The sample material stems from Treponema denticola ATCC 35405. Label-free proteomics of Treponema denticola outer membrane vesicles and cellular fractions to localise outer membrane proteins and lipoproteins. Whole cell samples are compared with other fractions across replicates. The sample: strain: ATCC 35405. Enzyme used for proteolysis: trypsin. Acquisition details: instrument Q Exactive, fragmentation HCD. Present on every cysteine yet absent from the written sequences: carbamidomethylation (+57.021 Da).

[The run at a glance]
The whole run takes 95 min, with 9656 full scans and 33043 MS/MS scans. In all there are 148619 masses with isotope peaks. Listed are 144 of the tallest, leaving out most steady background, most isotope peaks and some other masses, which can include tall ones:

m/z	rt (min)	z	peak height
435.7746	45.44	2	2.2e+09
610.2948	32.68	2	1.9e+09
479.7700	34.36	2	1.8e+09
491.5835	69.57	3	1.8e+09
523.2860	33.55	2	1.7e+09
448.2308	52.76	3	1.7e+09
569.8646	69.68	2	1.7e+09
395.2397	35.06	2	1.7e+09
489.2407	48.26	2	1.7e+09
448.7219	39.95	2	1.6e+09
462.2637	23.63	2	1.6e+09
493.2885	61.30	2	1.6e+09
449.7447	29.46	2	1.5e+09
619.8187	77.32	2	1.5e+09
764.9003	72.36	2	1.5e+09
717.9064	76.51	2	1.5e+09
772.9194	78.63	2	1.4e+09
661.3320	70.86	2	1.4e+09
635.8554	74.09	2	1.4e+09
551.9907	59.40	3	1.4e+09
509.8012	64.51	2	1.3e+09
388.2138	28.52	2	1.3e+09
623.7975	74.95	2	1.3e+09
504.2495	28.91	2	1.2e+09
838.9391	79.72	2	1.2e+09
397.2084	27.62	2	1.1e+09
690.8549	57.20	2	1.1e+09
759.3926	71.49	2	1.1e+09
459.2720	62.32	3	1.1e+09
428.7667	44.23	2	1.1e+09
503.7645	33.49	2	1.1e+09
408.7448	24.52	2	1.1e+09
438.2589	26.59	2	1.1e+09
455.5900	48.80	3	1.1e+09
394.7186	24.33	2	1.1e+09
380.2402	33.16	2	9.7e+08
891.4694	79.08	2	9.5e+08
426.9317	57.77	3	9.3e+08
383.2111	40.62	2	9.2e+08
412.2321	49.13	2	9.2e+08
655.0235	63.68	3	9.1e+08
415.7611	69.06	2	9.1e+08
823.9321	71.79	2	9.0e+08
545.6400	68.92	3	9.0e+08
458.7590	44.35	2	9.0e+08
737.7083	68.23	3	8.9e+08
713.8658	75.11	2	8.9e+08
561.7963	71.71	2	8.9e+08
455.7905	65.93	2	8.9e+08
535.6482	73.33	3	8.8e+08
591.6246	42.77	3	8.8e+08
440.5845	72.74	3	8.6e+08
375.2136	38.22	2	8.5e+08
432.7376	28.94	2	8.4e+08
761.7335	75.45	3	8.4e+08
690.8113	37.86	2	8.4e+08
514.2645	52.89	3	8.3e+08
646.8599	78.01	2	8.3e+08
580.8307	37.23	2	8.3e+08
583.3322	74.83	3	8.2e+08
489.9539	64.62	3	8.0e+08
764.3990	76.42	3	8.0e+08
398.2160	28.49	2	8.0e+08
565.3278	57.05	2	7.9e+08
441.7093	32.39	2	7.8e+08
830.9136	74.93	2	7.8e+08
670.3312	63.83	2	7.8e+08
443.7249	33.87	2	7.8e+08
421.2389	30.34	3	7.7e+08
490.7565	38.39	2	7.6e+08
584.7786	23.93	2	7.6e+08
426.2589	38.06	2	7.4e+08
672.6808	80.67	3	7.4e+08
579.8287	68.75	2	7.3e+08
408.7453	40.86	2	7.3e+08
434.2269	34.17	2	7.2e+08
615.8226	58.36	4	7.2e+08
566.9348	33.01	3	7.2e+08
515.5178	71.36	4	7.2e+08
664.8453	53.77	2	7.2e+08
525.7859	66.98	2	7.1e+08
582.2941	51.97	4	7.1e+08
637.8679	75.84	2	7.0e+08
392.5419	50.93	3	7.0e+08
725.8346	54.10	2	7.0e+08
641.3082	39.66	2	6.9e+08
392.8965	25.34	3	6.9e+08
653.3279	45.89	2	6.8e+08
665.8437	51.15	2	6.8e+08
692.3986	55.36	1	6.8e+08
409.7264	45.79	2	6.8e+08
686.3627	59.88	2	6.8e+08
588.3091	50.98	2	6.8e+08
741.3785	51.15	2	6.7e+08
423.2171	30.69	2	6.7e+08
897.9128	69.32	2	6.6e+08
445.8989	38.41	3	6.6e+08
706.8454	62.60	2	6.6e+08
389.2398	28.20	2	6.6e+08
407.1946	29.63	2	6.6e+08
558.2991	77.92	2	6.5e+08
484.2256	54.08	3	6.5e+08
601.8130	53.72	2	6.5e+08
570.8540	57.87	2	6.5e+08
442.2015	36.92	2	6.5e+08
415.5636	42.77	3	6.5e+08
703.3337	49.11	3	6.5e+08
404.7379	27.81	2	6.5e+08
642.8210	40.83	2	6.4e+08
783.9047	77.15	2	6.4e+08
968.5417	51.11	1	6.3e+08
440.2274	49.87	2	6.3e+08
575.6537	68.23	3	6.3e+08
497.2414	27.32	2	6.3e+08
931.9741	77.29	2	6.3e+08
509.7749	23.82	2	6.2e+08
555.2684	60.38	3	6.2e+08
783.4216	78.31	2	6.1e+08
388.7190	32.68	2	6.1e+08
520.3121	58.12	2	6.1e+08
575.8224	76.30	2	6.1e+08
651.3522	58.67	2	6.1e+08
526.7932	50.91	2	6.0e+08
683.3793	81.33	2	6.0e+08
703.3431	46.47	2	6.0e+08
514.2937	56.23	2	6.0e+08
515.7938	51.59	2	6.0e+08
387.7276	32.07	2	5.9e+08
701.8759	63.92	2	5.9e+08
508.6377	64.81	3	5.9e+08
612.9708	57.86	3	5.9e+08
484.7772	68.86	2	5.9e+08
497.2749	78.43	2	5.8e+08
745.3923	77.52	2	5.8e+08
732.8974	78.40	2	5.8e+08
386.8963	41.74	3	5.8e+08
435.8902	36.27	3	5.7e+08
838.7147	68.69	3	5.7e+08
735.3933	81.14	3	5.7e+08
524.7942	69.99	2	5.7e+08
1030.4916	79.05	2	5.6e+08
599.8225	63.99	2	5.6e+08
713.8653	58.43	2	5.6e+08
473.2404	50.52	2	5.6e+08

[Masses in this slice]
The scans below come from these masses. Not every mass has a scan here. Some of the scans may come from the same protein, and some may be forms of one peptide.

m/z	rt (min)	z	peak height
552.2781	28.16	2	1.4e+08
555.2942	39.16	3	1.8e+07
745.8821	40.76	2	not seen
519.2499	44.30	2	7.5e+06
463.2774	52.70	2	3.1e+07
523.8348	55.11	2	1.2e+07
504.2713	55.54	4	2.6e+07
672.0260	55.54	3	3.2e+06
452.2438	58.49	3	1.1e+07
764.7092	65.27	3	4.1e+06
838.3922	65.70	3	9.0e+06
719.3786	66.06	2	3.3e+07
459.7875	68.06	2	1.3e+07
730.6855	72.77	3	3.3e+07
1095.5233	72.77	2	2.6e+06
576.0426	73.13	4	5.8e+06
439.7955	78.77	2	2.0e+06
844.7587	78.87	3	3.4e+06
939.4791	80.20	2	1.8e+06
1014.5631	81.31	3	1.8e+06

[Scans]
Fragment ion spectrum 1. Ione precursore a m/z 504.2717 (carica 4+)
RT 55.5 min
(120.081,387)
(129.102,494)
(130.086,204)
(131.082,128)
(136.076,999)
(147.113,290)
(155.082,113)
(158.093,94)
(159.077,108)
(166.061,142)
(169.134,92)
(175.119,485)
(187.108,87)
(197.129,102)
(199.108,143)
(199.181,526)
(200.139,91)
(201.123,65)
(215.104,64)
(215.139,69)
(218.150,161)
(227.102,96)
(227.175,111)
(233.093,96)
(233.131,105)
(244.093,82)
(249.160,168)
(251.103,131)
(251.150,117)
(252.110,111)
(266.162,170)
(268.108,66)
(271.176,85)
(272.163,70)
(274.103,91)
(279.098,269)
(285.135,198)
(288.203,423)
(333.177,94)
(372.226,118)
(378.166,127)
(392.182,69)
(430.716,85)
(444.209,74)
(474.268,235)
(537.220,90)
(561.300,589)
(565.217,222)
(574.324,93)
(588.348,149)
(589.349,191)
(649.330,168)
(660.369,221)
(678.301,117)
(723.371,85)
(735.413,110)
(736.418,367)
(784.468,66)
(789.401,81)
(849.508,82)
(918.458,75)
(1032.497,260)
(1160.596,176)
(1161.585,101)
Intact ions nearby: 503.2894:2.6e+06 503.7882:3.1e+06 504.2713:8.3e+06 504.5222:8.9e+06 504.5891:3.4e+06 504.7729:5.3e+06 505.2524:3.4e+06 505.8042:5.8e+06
Labelled peaks: Y immonium at 136.076 | y(5) at 561.300 | a(2) at 199.181 | y(1) at 175.119 | y(2) at 288.203 | internal-YD at 279.098 | y(9) at 1032.497 | y(4) at 474.268 | y(6) at 660.369 | y(10) at 1160.596 | internal-HK at 266.162 | y(11)^2 at 649.330 | internal-YD-28 at 251.103 | internal-YDV at 378.166 | b(3)-18 at 372.226 | internal-IH at 251.150 | b(2) at 227.175 | y(1)-17 at 158.093 | internal-SGE at 274.103 | internal-VS at 187.108 | y(2)-17 at 271.176 | internal-NE at 244.093 | y(8) at 918.458 | internal-IYD at 392.182 | internal-DV at 215.104
Assignment: IIYDVIHKNEEVSGELR (prob. 99%)

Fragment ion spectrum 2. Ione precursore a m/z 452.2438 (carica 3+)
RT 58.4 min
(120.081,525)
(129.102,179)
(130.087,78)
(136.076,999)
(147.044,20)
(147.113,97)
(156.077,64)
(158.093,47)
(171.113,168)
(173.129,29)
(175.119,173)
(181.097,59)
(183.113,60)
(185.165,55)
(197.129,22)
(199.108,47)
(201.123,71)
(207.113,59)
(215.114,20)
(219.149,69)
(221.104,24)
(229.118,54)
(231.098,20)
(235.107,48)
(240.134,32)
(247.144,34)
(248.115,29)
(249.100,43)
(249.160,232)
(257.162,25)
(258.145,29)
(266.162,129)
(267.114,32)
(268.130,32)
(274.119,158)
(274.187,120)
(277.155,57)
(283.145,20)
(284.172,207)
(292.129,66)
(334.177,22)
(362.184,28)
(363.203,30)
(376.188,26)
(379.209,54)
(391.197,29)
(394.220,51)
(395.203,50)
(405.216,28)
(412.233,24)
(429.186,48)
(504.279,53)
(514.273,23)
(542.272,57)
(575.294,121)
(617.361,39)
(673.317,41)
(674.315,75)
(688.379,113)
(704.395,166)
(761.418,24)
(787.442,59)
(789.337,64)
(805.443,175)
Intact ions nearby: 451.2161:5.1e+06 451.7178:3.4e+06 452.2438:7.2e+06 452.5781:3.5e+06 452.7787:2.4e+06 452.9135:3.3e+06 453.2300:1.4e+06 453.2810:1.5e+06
Labelled peaks: Y immonium at 136.076 | F immonium at 120.081 | a(2) at 249.160 | y(2) at 284.172 | y(1)-18 at 129.102 | internal-LG at 171.113 | y(2)-18 at 266.162 | y(4) at 575.294 | y(5) at 688.379 | y(1) at 147.113 | y(1)-17 at 130.087 | internal-FV-28 at 219.149 | internal-YQ at 292.129 | internal-SF-28 at 207.113 | y(6) at 787.442 | internal-IYQH at 542.272 | b(2) at 277.155 | internal-VIYQ at 504.279 | y(3)-18 at 394.220 | y(3)-17 at 395.203 | internal-YQH at 429.186 | internal-SF at 235.107 | internal-FV at 247.144 | internal-LGS-18 at 240.134 | internal-GSFV at 391.197 | internal-LGS at 258.145 | internal-IYQ at 405.216 | y(3) at 412.233 | b(3) at 334.177
Assignment: YLGSFVIYQHK (prob. 99%)

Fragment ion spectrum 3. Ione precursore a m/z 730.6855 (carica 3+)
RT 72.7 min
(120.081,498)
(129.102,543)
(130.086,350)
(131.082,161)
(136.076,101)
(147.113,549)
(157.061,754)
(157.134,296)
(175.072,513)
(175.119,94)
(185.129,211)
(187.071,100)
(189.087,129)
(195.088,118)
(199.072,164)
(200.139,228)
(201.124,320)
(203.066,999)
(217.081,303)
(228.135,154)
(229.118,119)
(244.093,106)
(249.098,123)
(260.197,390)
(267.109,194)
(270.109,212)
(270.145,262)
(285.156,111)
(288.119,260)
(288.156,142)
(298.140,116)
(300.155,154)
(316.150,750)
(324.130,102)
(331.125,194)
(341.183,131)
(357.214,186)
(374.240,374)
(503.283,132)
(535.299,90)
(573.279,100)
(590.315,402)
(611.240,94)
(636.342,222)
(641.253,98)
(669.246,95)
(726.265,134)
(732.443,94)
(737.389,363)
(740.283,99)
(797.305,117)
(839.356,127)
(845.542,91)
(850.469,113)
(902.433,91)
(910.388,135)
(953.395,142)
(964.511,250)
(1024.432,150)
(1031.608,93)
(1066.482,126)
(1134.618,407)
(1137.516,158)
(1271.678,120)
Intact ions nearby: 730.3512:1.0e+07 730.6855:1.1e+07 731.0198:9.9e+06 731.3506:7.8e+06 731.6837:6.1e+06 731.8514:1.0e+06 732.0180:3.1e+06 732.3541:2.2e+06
Labelled peaks: b(2) at 203.066 | b(3) at 316.150 | y(1) at 147.113 | y(1)-18 at 129.102 | a(2) at 175.072 | F immonium at 120.081 | y(10) at 1134.618 | y(5) at 590.315 | y(2) at 260.197 | y(3) at 374.240 | y(6) at 737.389 | y(1)-17 at 130.086 | internal-DL-28 at 201.124 | internal-DT at 217.081 | internal-LA-28 at 157.134 | internal-ADT at 288.119 | y(8) at 964.511 | internal-IN-28 at 200.139 | y(11)^2 at 636.342 | internal-ADT-18 at 270.109 | internal-LA at 185.129 | internal-EH at 267.109 | internal-SEN at 331.125 | y(3)-17 at 357.214 | internal-DT-18 at 199.072 | internal-IN at 228.135 | internal-DLA at 300.155 | a(3) at 288.156 | y(4) at 503.283 | internal-DT-28 at 189.087 | internal-EH-18 at 249.098 | y(11) at 1271.678 | internal-DL at 229.118 | internal-HG at 195.088 | b(3)-18 at 298.140 | y(7) at 850.469 | internal-GIN at 285.156 | internal-EN at 244.093 | internal-EHG at 324.130 | internal-AD at 187.071
Assignment: SDLADTADEHGINIFSENLK at M+1 (prob. 99%)

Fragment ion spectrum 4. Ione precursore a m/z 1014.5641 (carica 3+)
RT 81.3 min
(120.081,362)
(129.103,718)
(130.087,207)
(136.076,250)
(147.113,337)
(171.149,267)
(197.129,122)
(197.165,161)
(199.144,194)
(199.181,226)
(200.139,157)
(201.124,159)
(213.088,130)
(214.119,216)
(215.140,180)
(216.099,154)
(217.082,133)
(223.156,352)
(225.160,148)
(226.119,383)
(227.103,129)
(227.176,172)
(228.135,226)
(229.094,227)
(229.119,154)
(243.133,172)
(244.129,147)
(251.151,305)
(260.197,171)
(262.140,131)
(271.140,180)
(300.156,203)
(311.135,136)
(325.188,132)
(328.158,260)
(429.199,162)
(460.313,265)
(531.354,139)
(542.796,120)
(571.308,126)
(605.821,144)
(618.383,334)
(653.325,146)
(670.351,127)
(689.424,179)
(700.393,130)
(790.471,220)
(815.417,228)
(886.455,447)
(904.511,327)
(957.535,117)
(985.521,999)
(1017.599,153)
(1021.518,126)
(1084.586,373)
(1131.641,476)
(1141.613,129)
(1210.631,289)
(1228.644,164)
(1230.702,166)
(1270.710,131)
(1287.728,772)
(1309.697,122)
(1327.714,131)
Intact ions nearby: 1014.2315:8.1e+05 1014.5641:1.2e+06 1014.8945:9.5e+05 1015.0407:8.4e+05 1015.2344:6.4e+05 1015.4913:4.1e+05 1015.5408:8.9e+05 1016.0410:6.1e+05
Labelled peaks: b(9) at 985.521 | y(13) at 1287.728 | y(1)-18 at 129.103 | y(11) at 1131.641 | b(8) at 886.455 | internal-VGS-18 at 226.119 | b(10) at 1084.586 | y(1) at 147.113 | y(6) at 618.383 | y(9) at 904.511 | b(12)-18 at 1210.631 | internal-VV-28 at 171.149 | y(4) at 460.313 | b(7) at 815.417 | internal-NN at 229.094 | internal-LL-28 at 199.181 | internal-NL at 228.135 | y(8) at 790.471 | internal-VN at 214.119 | y(1)-17 at 130.087 | internal-LDA at 300.156 | internal-VV at 199.144 | internal-EL-28 at 215.140 | internal-NVG at 271.140 | y(7) at 689.424 | internal-LL at 227.176 | internal-EL at 243.133 | y(2) at 260.197 | y(12) at 1230.702 | b(12) at 1228.644 | internal-ELDA at 429.199 | internal-LS at 201.124 | internal-NL-28 at 200.139 | internal-NT at 216.099 | internal-LD at 229.119 | y(10) at 1017.599 | b(2)-17 at 225.160 | internal-VGS at 244.129 | b(12)-18^2 at 605.821 | y(5) at 531.354 | internal-SE at 217.082 | b(13) at 1327.714 | y(13)-17 at 1270.710 | b(6) at 700.393 | b(11) at 1141.613 | b(11)^2 at 571.308 | b(13)-18 at 1309.697 | b(10)^2 at 542.796
Assignment: KLSEELDAVVGSVVNNVGVNLNTASASLLK at M+1 (prob. 85%)

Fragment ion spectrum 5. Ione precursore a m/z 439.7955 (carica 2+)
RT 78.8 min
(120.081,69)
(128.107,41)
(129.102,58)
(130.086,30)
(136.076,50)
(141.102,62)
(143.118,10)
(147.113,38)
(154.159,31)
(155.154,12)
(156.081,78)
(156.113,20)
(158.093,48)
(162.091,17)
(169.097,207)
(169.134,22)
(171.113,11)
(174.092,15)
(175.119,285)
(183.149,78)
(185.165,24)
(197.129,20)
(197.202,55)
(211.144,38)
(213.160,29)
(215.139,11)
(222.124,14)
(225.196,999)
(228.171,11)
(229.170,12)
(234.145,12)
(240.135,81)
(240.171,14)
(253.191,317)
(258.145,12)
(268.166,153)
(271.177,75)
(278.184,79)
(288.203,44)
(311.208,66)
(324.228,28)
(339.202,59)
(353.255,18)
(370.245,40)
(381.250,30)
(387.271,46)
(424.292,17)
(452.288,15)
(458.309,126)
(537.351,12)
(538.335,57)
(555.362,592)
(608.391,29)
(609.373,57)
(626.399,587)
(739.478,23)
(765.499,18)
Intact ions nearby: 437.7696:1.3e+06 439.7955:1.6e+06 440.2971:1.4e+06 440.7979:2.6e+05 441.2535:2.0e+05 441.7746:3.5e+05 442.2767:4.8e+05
Labelled peaks: a(2) at 225.196 | y(5) at 555.362 | y(6) at 626.399 | b(2) at 253.191 | y(1) at 175.119 | internal-AP at 169.097 | internal-PAV at 268.166 | y(4) at 458.309 | internal-APA at 240.135 | y(5)^2 at 278.184 | y(2)-17 at 271.177 | internal-AP-28 at 141.102 | internal-APAV at 339.202 | y(5)-17 at 538.335 | y(6)-17 at 609.373 | y(1)-17 at 158.093 | y(3) at 387.271 | y(2) at 288.203 | y(7)^2 at 370.245 | internal-PAVL at 381.250 | internal-VL at 213.160 | b(3) at 324.228 | internal-VL-28 at 185.165 | y(7) at 739.478 | internal-AV at 171.113 | internal-AV-28 at 143.118
Assignment: [Delta:H(2)C(2)]-LLAPAVLR (prob. 80%)

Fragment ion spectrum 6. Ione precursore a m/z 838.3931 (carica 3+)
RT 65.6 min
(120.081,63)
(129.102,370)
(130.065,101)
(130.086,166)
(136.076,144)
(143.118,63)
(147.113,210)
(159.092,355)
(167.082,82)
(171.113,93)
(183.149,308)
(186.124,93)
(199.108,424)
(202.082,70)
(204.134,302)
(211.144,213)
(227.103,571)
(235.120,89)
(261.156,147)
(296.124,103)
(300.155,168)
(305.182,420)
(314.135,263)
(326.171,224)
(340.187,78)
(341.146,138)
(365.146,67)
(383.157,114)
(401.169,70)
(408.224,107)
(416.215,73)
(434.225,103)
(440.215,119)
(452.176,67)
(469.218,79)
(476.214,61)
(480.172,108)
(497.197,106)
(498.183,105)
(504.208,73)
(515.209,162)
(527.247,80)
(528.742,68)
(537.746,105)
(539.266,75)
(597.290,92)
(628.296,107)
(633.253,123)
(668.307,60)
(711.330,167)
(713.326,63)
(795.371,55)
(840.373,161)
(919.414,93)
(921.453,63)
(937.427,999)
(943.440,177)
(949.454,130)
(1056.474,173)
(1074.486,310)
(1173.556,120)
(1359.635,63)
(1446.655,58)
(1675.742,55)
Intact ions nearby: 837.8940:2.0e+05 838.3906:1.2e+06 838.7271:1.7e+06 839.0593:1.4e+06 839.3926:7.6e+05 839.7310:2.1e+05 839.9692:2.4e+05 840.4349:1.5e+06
Labelled peaks: y(8) at 937.427 | internal-PE at 227.103 | internal-PE-28 at 199.108 | y(3) at 305.182 | y(1)-18 at 129.102 | W immonium at 159.092 | y(9) at 1074.486 | a(2) at 183.149 | y(2) at 204.134 | internal-PES at 314.135 | internal-PLD at 326.171 | b(2) at 211.144 | y(1) at 147.113 | y(16)^2 at 943.440 | y(9)-18 at 1056.474 | y(6) at 711.330 | y(1)-17 at 130.086 | internal-PESSN at 515.209 | y(7) at 840.373 | Y immonium at 136.076 | internal-PEN at 341.146 | internal-PENYE at 633.253 | y(10) at 1173.556 | internal-NPLD at 440.215 | b(6) at 628.296 | y(9)^2 at 537.746 | y(4) at 434.225 | internal-PES-18 at 296.124 | y(8)-18 at 919.414 | y(2)-18 at 186.124 | y(5) at 597.290 | internal-HP at 235.120 | internal-PLDNS at 527.247 | y(8)^2 at 469.218 | b(3) at 340.187 | y(4)-18 at 416.215 | internal-PENY at 504.208 | internal-PESS at 401.169 | internal-SN at 202.082 | y(9)-18^2 at 528.742 | y(11) at 1359.635 | internal-PLDNSW at 713.326 | y(12) at 1446.655 | y(14) at 1675.742
Assignment: IPESSNPLDNSWVHPENYETGK (prob. 99%)

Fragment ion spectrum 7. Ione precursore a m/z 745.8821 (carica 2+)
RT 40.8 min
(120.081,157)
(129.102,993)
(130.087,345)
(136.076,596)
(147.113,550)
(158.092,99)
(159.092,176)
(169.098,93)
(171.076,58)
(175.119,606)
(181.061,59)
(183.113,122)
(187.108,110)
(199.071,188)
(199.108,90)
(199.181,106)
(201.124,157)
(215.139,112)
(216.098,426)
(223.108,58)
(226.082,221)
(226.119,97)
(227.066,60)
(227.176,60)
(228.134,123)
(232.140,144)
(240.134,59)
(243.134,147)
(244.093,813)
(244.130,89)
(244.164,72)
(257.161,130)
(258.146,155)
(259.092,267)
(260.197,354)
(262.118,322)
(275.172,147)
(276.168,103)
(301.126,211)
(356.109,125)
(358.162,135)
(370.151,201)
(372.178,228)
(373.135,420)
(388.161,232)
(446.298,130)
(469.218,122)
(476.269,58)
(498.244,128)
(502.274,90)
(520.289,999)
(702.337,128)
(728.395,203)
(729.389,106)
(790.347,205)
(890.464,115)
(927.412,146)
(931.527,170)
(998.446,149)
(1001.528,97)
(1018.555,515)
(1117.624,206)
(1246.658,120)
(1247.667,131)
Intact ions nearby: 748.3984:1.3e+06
Labelled peaks: y(1)-18 at 129.102 | b(2) at 244.093 | y(1) at 147.113 | y(9) at 1018.555 | a(2) at 216.098 | b(3) at 373.135 | y(2) at 260.197 | y(1)-17 at 130.087 | b(2)-18 at 226.082 | y(10) at 1117.624 | y(8) at 931.527 | internal-EEV at 358.162 | y(11) iso1 at 1247.667 | b(3)-17 at 356.109 | y(11) at 1246.658 | y(9)-17 at 1001.528 | internal-VSG-18 at 226.119 | internal-VSG at 244.130 | b(2)-17 at 227.066 | y(4) at 476.269
Assignment: NEEVSGELRSEIK at M+1 (prob. 99%)

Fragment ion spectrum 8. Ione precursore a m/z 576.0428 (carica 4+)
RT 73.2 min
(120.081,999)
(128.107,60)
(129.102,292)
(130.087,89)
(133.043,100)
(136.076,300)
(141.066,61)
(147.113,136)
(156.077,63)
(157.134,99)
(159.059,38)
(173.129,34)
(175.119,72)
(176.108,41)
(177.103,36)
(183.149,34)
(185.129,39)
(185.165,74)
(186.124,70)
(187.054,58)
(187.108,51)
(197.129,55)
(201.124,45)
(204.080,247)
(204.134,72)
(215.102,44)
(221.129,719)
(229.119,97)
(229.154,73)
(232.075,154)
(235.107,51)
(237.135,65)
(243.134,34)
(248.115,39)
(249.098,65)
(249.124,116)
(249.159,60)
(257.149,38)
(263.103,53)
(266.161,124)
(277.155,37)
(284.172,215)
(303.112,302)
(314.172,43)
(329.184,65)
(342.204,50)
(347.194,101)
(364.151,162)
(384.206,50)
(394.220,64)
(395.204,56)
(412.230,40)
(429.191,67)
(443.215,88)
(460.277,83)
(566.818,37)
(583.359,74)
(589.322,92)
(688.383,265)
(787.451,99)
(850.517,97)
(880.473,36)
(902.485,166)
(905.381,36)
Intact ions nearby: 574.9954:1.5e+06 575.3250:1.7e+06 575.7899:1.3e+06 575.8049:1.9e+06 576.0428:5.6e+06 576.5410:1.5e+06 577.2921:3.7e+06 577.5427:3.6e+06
Labelled peaks: F immonium at 120.081 | b(3) at 303.112 | Y immonium at 136.076 | y(1)-18 at 129.102 | y(5) at 688.383 | a(2) at 204.080 | y(2) at 284.172 | b(2) at 232.075 | y(1) at 147.113 | y(2)-18 at 266.161 | a(1) at 133.043 | y(6) at 787.451 | internal-AL-28 at 157.134 | internal-LD at 229.119 | y(1)-17 at 130.087 | internal-GK at 186.124 | internal-YQH at 429.191 | y(3)-18 at 394.220 | internal-YL-28 at 249.159 | y(3)-17 at 395.204 | internal-SF at 235.107 | internal-LD-28 at 201.124 | y(3) at 412.230 | internal-AL at 185.129 | internal-YL at 277.155
Assignment: CAALDETGKYLGSFVIYQHK at M+1 (prob. 90%)

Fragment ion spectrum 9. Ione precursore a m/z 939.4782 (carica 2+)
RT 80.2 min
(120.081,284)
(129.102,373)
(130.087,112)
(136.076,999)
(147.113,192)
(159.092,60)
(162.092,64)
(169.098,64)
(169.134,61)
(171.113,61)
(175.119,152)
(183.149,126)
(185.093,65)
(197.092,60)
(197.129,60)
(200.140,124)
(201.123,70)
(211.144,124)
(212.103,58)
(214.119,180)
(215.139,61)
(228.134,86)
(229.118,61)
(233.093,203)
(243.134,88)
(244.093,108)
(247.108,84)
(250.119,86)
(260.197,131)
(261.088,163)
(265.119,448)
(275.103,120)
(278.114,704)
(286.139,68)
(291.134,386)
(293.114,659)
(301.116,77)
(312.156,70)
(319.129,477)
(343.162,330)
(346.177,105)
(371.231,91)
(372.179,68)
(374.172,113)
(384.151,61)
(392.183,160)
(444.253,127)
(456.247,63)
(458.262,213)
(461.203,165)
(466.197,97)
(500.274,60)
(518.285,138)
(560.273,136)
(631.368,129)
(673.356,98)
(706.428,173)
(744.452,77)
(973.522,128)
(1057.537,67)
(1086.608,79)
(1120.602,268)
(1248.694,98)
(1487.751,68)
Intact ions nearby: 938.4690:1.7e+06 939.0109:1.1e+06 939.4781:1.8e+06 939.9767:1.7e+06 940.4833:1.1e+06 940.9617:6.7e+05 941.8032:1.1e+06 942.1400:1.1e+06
Labelled peaks: Y immonium at 136.076 | b(2) at 278.114 | y(1)-18 at 129.102 | internal-IND at 343.162 | y(1) at 147.113 | b(2)-17 at 261.088 | y(4) at 518.285 | y(2) at 260.197 | y(5) at 631.368 | y(8) at 973.522 | b(3)-17 at 374.172 | y(1)-17 at 130.087 | y(3)-18 at 371.231 | a(2) at 250.119 | y(9) at 1086.608 | y(6) at 744.452 | internal-GDQ at 301.116 | y(13) at 1487.751 | internal-IGD at 286.139 | internal-IEE at 372.179 | internal-INDI at 456.247 | y(4)-18 at 500.274
Assignment: YNIGDQTINDIIEELK (prob. 99%)

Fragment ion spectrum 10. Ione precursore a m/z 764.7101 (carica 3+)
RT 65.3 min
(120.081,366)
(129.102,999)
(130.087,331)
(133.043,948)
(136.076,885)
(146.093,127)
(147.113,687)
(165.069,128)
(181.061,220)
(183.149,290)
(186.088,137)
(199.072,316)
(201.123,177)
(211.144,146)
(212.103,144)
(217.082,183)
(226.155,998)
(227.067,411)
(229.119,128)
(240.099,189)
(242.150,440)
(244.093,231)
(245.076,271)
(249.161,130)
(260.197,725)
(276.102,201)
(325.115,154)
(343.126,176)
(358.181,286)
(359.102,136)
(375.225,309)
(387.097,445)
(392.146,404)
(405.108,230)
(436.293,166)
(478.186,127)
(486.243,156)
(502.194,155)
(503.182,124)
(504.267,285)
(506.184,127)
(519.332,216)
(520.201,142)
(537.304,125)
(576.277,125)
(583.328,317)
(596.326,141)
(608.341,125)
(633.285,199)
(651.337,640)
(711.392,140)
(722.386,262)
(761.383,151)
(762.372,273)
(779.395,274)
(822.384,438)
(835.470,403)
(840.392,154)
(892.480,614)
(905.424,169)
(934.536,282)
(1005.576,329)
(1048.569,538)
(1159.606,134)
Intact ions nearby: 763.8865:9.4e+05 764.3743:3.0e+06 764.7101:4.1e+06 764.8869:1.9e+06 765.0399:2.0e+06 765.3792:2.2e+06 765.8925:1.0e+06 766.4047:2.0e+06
Labelled peaks: y(1)-18 at 129.102 | C(cam) immonium at 133.043 | y(2) at 260.197 | y(1) at 147.113 | y(5) at 651.337 | y(7) at 892.480 | y(9) at 1048.569 | b(3)-18 at 387.097 | b(7)-18 at 822.384 | b(2)-18 at 227.067 | internal-FED at 392.146 | F immonium at 120.081 | y(1)-17 at 130.087 | internal-PKPIM[Oxidation] at 583.328 | y(3) at 375.225 | internal-PIM[Oxidation] at 358.181 | y(4) at 504.267 | y(6) at 779.395 | y(6)-17 at 762.372 | b(2) at 245.076 | b(3) at 405.108 | a(2) at 217.082 | internal-PKPI at 436.293 | internal-PIM[Oxidation]Q at 486.243 | b(7) at 840.392 | y(6)-18 at 761.383 | internal-QFED at 520.201 | internal-PKPIM[Oxidation]Q at 711.392 | y(10)-17 at 1159.606
Assignment: EDCPKPIM[Oxidation]QQGVLQFEDLK at M+1 (prob. 99%)

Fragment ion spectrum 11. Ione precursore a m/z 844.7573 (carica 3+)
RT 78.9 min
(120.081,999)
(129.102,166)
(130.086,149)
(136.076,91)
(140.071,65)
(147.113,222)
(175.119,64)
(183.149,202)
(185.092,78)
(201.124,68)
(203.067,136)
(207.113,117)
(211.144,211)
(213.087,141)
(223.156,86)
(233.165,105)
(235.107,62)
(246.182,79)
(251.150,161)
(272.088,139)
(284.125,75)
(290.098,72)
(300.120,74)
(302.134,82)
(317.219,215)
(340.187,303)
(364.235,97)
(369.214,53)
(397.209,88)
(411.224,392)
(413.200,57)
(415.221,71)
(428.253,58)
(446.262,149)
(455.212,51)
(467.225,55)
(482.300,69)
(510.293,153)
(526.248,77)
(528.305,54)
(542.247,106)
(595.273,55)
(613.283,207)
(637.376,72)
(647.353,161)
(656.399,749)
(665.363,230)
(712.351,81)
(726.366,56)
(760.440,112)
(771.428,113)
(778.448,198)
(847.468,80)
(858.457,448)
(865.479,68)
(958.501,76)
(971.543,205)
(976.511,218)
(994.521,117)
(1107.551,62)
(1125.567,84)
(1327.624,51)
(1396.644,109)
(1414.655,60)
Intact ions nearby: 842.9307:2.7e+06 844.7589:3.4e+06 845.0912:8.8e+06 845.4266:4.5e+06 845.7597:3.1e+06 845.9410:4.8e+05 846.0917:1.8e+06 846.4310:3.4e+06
Labelled peaks: F immonium at 120.081 | y(6) at 656.399 | y(8) at 858.457 | internal-PLEA at 411.224 | internal-PLE at 340.187 | b(6) at 665.363 | y(1) at 147.113 | b(9)-18 at 976.511 | y(3) at 317.219 | internal-PL at 211.144 | y(9) at 971.543 | internal-PL-28 at 183.149 | b(7) at 778.448 | y(1)-18 at 129.102 | internal-LH at 251.150 | b(6)-18 at 647.353 | b(5)-18 at 510.293 | y(4) at 446.262 | y(1)-17 at 130.086 | b(2)-18 at 213.087 | internal-SDS-18 at 272.088 | internal-SD at 203.067 | b(9) at 994.521 | internal-SF-28 at 207.113 | y(7) at 771.428 | b(7)-18 at 760.440 | b(13)-18 at 1396.644 | internal-LLH at 364.235 | b(4)-18 at 397.209 | internal-LH-28 at 223.156 | b(10) at 1125.567 | b(3) at 302.134 | b(8)-18 at 847.468 | y(2) at 246.182 | b(3)-18 at 284.125 | internal-SDP at 300.120 | internal-SDS at 290.098 | b(4) at 415.221 | b(8) at 865.479 | internal-IS at 201.124 | internal-SF at 235.107 | b(10)-18 at 1107.551 | b(13) at 1414.655 | y(4)-18 at 428.253 | internal-HISE at 467.225 | b(5) at 528.305 | internal-DPLE at 455.212 | b(12) at 1327.624
Assignment: ETALLHISEMSDSFISDPLEAVK (prob. 99%)

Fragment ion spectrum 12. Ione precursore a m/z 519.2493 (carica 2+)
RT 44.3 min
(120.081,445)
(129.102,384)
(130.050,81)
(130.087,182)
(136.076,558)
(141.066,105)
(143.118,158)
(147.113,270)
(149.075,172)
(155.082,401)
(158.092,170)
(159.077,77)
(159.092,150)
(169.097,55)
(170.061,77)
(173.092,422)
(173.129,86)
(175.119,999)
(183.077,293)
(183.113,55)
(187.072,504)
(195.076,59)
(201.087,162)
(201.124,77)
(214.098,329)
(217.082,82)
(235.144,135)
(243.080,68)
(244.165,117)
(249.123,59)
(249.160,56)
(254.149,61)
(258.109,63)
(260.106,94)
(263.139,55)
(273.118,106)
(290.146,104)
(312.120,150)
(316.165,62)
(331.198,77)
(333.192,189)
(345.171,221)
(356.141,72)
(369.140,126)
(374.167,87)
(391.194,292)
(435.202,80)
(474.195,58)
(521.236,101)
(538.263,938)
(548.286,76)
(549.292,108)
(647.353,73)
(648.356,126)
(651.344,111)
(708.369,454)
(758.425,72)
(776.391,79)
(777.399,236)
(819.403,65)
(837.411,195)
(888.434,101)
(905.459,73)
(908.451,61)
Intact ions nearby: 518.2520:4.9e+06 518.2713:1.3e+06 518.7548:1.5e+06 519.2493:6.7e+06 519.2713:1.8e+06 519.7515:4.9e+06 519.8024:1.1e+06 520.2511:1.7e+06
Labelled peaks: y(1) at 175.119 | y(4) at 538.263 | internal-EG at 187.072 | y(6) at 708.369 | F immonium at 120.081 | a(2) at 173.092 | b(2)-18 at 183.077 | y(3) at 391.194 | y(7) at 837.411 | y(1)-17 at 158.092 | b(2) at 201.087 | b(3)-18 at 312.120 | b(4)-18 at 369.140 | y(5) at 651.344 | y(2)-17 at 273.118 | y(2) at 290.146 | y(4)-17 at 521.236 | y(3)-17 at 374.167 | internal-TD at 217.082 | internal-EG-28 at 159.077 | y(7)-18 at 819.403 | internal-AEG at 258.109 | y(8) at 908.451 | internal-FT at 249.123
Assignment: EAEGIFTDR (prob. 99%)

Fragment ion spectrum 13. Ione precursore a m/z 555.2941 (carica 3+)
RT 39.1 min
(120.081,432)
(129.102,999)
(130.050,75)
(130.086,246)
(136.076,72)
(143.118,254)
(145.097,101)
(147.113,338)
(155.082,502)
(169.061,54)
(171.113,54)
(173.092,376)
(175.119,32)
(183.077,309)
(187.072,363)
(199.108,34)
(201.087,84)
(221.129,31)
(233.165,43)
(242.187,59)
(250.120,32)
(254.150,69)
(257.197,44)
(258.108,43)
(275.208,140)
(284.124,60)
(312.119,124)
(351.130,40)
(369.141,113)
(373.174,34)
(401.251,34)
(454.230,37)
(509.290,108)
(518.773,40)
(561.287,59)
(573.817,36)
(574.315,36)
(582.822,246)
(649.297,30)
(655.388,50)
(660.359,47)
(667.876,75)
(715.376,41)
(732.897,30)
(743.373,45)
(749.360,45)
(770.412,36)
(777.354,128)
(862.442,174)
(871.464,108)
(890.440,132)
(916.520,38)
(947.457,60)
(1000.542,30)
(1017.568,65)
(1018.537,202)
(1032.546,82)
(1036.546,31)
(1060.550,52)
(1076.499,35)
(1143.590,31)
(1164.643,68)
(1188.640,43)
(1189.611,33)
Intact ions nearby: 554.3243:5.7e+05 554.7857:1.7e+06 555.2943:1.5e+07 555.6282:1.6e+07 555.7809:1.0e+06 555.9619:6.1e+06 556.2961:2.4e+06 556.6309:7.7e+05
Against scan 12, this peptide measures about 626.38 Da heavier. The peaks in common include scan 12's b(2). Shifted by that mass: that scan's y(2) to 916.520 (y(7) here), y(3) to 1017.568 (y(8) here), y(4) to 1164.643 (y(9) here).
Labelled peaks: y(1)-18 at 129.102 | F immonium at 120.081 | a(2) at 173.092 | y(1) at 147.113 | b(2)-18 at 183.077 | y(1)-17 at 130.086 | y(9)^2 at 582.822 | y(2) at 275.208 | b(3)-18 at 312.119 | b(4)-18 at 369.141 | y(8)^2 at 509.290 | b(2) at 201.087 | y(11)^2 at 667.876 | y(9) at 1164.643 | y(8) at 1017.568 | y(2)-18 at 257.197 | internal-AEG at 258.108 | y(7) at 916.520 | y(9)-17^2 at 574.315 | y(9)-18^2 at 573.817 | y(6)^2 at 401.251 | y(8)-17 at 1000.542
Assignment: EAEGIFTDREQLKK (prob. 99%)

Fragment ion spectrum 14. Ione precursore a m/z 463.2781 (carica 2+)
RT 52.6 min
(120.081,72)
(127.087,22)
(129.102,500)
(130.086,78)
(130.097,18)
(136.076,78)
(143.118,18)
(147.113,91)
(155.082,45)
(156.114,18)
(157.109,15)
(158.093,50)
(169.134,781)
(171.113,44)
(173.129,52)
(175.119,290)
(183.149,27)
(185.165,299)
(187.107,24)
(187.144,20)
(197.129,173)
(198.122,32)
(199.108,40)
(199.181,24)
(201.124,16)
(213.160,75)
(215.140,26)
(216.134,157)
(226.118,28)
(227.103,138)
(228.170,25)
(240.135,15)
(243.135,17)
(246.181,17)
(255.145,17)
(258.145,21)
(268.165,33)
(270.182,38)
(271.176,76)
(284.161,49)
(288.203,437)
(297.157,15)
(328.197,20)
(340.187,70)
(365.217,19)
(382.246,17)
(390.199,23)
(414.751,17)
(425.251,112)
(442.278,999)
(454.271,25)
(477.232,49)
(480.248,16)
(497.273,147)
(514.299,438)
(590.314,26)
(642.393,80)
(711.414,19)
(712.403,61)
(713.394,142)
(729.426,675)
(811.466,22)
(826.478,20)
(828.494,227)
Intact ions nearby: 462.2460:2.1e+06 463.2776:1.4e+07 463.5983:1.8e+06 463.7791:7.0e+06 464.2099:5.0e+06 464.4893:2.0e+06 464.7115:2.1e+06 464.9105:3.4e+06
Labelled peaks: y(4) at 442.278 | y(2) at 288.203 | a(2) at 185.165 | y(1) at 175.119 | y(7) at 713.394 | y(4)-17 at 425.251 | y(2)-17 at 271.176 | b(2) at 213.160 | y(1)-17 at 158.093 | b(3) at 270.182 | internal-PGI at 268.165 | p-18^2 at 454.271 | y(3)-17 at 328.197 | y(8) at 826.478 | y(1)-18 at 157.109
Assignment: VLGVDPGIR (prob. 99%)

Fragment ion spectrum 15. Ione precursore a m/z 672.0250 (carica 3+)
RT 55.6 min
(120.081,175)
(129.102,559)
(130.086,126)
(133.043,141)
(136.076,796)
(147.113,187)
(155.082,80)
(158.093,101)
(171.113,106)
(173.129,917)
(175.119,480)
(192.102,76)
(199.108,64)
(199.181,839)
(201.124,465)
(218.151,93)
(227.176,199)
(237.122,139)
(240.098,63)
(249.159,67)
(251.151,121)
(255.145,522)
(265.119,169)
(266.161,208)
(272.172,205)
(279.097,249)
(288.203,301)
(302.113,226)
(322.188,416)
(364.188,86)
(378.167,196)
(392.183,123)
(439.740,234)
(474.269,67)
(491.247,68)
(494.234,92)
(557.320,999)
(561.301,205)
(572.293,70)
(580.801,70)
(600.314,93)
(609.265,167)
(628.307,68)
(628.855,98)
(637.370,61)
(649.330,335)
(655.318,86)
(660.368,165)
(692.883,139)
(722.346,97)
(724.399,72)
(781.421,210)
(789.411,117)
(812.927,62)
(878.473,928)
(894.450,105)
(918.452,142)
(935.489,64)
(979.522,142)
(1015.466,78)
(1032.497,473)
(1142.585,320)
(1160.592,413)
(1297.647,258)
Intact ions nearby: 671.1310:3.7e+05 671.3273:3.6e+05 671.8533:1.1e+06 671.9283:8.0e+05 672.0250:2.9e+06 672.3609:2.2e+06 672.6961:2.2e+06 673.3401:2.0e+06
Same neutral mass as scan 1, in a different charge state and at about the same time. Shared peaks include scan 1's y(2), y(4), y(5), y(6), y(8), y(9), y(10) and y(11)^2.
Labelled peaks: a(2) at 199.181 | Y immonium at 136.076 | y(1) at 175.119 | y(9) at 1032.497 | y(10) at 1160.592 | y(11)^2 at 649.330 | y(10)-18 at 1142.585 | y(2) at 288.203 | y(11) at 1297.647 | y(5) at 561.301 | b(2) at 227.176 | internal-YDV at 378.167 | y(6) at 660.368 | y(8) at 918.452 | internal-IYD at 392.183 | y(7) at 789.411 | y(15)^2 at 894.450 | y(1)-17 at 158.093 | y(9)-17 at 1015.466 | y(10)^2 at 580.801 | internal-IYDV at 491.247 | y(4) at 474.269 | y(14)^2 at 812.927
Assignment: IIYDVIHKNEEVSGELR (prob. 99%)

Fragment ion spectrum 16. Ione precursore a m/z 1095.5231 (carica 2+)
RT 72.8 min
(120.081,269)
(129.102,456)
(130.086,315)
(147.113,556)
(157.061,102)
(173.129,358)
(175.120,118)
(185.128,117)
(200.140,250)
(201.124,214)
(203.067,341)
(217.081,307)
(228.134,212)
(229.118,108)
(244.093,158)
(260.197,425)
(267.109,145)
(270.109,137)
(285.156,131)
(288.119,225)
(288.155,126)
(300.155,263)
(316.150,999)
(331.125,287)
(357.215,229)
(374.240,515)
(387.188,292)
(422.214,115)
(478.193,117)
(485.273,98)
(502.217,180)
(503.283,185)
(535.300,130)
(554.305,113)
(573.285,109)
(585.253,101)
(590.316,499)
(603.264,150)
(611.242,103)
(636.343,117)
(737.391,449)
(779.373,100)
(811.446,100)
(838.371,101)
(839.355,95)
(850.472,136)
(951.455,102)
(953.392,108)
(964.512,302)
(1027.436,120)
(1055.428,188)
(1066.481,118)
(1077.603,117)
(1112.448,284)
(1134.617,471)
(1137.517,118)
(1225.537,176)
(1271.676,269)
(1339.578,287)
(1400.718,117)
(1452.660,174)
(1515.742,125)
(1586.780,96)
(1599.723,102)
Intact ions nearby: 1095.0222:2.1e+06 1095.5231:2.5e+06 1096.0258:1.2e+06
Labelled peaks: b(3) at 316.150 | y(1) at 147.113 | y(3) at 374.240 | y(5) at 590.316 | y(10) at 1134.617 | y(1)-18 at 129.102 | y(6) at 737.391 | y(2) at 260.197 | b(2) at 203.067 | y(1)-17 at 130.086 | internal-DT at 217.081 | y(8) at 964.512 | b(4) at 387.188 | internal-SEN at 331.125 | b(13) at 1339.578 | b(11) at 1112.448 | y(11) at 1271.676 | F immonium at 120.081 | internal-DLA at 300.155 | internal-IN-28 at 200.140 | y(3)-17 at 357.215 | internal-ADT at 288.119 | internal-DL-28 at 201.124 | internal-IN at 228.134 | b(10) at 1055.428 | y(4) at 503.283 | b(5) at 502.217 | b(12) at 1225.537 | b(14) at 1452.660 | internal-EN at 244.093 | b(6) at 603.264 | internal-EH at 267.109 | internal-ADT-18 at 270.109 | y(7) at 850.472 | internal-GIN at 285.156 | a(3) at 288.155 | y(13) at 1515.742 | a(10) at 1027.436 | y(9) at 1077.603 | internal-FSEN at 478.193 | y(11)^2 at 636.343 | y(12) at 1400.718 | internal-LA at 185.128 | internal-HGIN at 422.214 | y(5)-17 at 573.285 | internal-DL at 229.118 | b(15) at 1599.723 | b(6)-18 at 585.253 | y(4)-18 at 485.273 | y(14) at 1586.780
Assignment: SDLADTADEHGINIFSENLK at M+1 (prob. 99%)

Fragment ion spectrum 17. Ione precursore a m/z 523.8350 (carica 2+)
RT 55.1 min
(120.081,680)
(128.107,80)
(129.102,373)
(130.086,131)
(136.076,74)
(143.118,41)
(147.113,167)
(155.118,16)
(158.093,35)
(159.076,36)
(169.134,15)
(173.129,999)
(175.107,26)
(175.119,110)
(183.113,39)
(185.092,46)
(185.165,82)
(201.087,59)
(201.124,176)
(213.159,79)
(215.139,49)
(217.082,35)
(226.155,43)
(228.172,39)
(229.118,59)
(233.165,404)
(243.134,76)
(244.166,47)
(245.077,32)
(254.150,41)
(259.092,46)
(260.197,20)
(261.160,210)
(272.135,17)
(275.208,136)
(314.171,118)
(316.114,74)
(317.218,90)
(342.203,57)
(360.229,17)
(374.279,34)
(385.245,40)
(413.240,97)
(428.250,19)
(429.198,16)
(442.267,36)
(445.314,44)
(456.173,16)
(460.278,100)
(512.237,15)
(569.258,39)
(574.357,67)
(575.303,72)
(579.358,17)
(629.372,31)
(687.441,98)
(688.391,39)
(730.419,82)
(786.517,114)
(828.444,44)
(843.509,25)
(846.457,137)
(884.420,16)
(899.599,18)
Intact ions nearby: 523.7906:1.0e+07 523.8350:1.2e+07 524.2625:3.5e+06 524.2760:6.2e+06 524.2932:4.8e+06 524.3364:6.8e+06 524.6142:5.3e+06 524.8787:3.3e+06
Labelled peaks: F immonium at 120.081 | a(2) at 233.165 | y(1)-18 at 129.102 | b(2) at 261.160 | y(1) at 147.113 | y(2) at 275.208 | y(1)-17 at 130.086 | internal-LEA at 314.171 | y(7) at 786.517 | y(6) at 687.441 | internal-VLEA at 413.240 | y(5) at 574.357 | internal-VLE at 342.203 | y(4) at 445.314 | y(7)-17^2 at 385.245 | b(8)-17^2 at 442.267 | y(3) at 374.279 | internal-EAVK at 428.250 | y(8) at 899.599 | b(3) at 360.229
Assignment: FLVLEAVKK (prob. 99%)

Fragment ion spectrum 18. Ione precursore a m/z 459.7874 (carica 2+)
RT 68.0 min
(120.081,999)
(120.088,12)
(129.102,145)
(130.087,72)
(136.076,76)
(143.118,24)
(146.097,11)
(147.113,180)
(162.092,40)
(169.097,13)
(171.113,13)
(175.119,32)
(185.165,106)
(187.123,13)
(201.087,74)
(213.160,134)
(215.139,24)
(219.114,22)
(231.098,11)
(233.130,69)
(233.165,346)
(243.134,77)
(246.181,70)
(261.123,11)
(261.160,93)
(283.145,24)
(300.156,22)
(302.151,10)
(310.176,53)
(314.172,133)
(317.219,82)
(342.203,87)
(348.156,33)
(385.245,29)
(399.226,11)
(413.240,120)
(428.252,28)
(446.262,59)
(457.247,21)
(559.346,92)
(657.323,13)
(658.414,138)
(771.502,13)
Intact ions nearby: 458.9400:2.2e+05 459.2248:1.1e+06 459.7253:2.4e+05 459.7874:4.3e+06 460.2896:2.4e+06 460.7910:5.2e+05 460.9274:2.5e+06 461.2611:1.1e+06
Against scan 17, this peptide measures about 128.10 Da lighter. The peaks in common include that scan's b(2) and y(1). Shifted by that mass: scan 17's y(3) to 246.181 (y(2) here), y(4) to 317.219 (y(3) here), y(5) to 446.262 (y(4) here), y(6) to 559.346 (y(5) here), y(7) to 658.414 (y(6) here).
Labelled peaks: F immonium at 120.081 | a(2) at 233.165 | y(1) at 147.113 | y(1)-18 at 129.102 | y(6) at 658.414 | internal-LV at 213.160 | internal-LEA at 314.172 | internal-VLEA at 413.240 | internal-LV-28 at 185.165 | b(2) at 261.160 | y(5) at 559.346 | internal-VLE at 342.203 | y(3) at 317.219 | internal-LE at 243.134 | internal-EA at 201.087 | y(1)-17 at 130.087 | y(2) at 246.181 | y(4) at 446.262 | y(4)-18 at 428.252 | internal-AV-28 at 143.118 | internal-LE-28 at 215.139 | internal-EAV at 300.156 | internal-AV at 171.113 | y(7) at 771.502
Assignment: FLVLEAVK (prob. 99%)

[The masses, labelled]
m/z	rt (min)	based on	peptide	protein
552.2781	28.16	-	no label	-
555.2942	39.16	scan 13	EAEGIFTDREQLKK	Tex protein, putative (Q73NY8)
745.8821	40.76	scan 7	NEEVSGELRSEIK at M+1	Tex protein, putative (Q73NY8)
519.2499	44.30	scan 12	EAEGIFTDR	Tex protein, putative (Q73NY8)
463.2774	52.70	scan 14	VLGVDPGIR	Tex protein, putative (Q73NY8)
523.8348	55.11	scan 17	FLVLEAVKK	Tex protein, putative (Q73NY8)
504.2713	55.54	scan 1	IIYDVIHKNEEVSGELR	Tex protein, putative (Q73NY8)
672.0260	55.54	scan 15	IIYDVIHKNEEVSGELR	Tex protein, putative (Q73NY8)
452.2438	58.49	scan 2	YLGSFVIYQHK	Tex protein, putative (Q73NY8)
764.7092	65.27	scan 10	EDCPKPIM[Oxidation]QQGVLQFEDLK at M+1	Tex protein, putative (Q73NY8)
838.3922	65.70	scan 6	IPESSNPLDNSWVHPENYETGK	Tex protein, putative (Q73NY8)
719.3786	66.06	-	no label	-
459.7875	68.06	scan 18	FLVLEAVK	Tex protein, putative (Q73NY8)
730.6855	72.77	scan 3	SDLADTADEHGINIFSENLK at M+1	Tex protein, putative (Q73NY8)
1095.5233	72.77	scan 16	SDLADTADEHGINIFSENLK at M+1	Tex protein, putative (Q73NY8)
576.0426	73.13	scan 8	CAALDETGKYLGSFVIYQHK at M+1	Tex protein, putative (Q73NY8)
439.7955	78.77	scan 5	[Delta:H(2)C(2)]-LLAPAVLR (uncertain)	Tex protein, putative (Q73NY8), if the peptide is right
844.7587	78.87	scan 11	ETALLHISEMSDSFISDPLEAVK	Tex protein, putative (Q73NY8)
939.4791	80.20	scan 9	YNIGDQTINDIIEELK	Tex protein, putative (Q73NY8)
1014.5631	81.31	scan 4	KLSEELDAVVGSVVNNVGVNLNTASASLLK at M+1	Tex protein, putative (Q73NY8)

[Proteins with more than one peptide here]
- Scans 1, 2, 3, 4, 6, 7, 8, 9, 10, 11, 12, 13, 14, 15, 16, 17 and 18: 15 peptides of Tex protein, putative (TDE_1012, Q73NY8). These scans cover residues 301-320, 333-341, 346-365, 371-379, 479-508, 526-539, 557-599, 602-617, 625-643 and 668-690 of its 817 residues. Scan 5 may belong here too.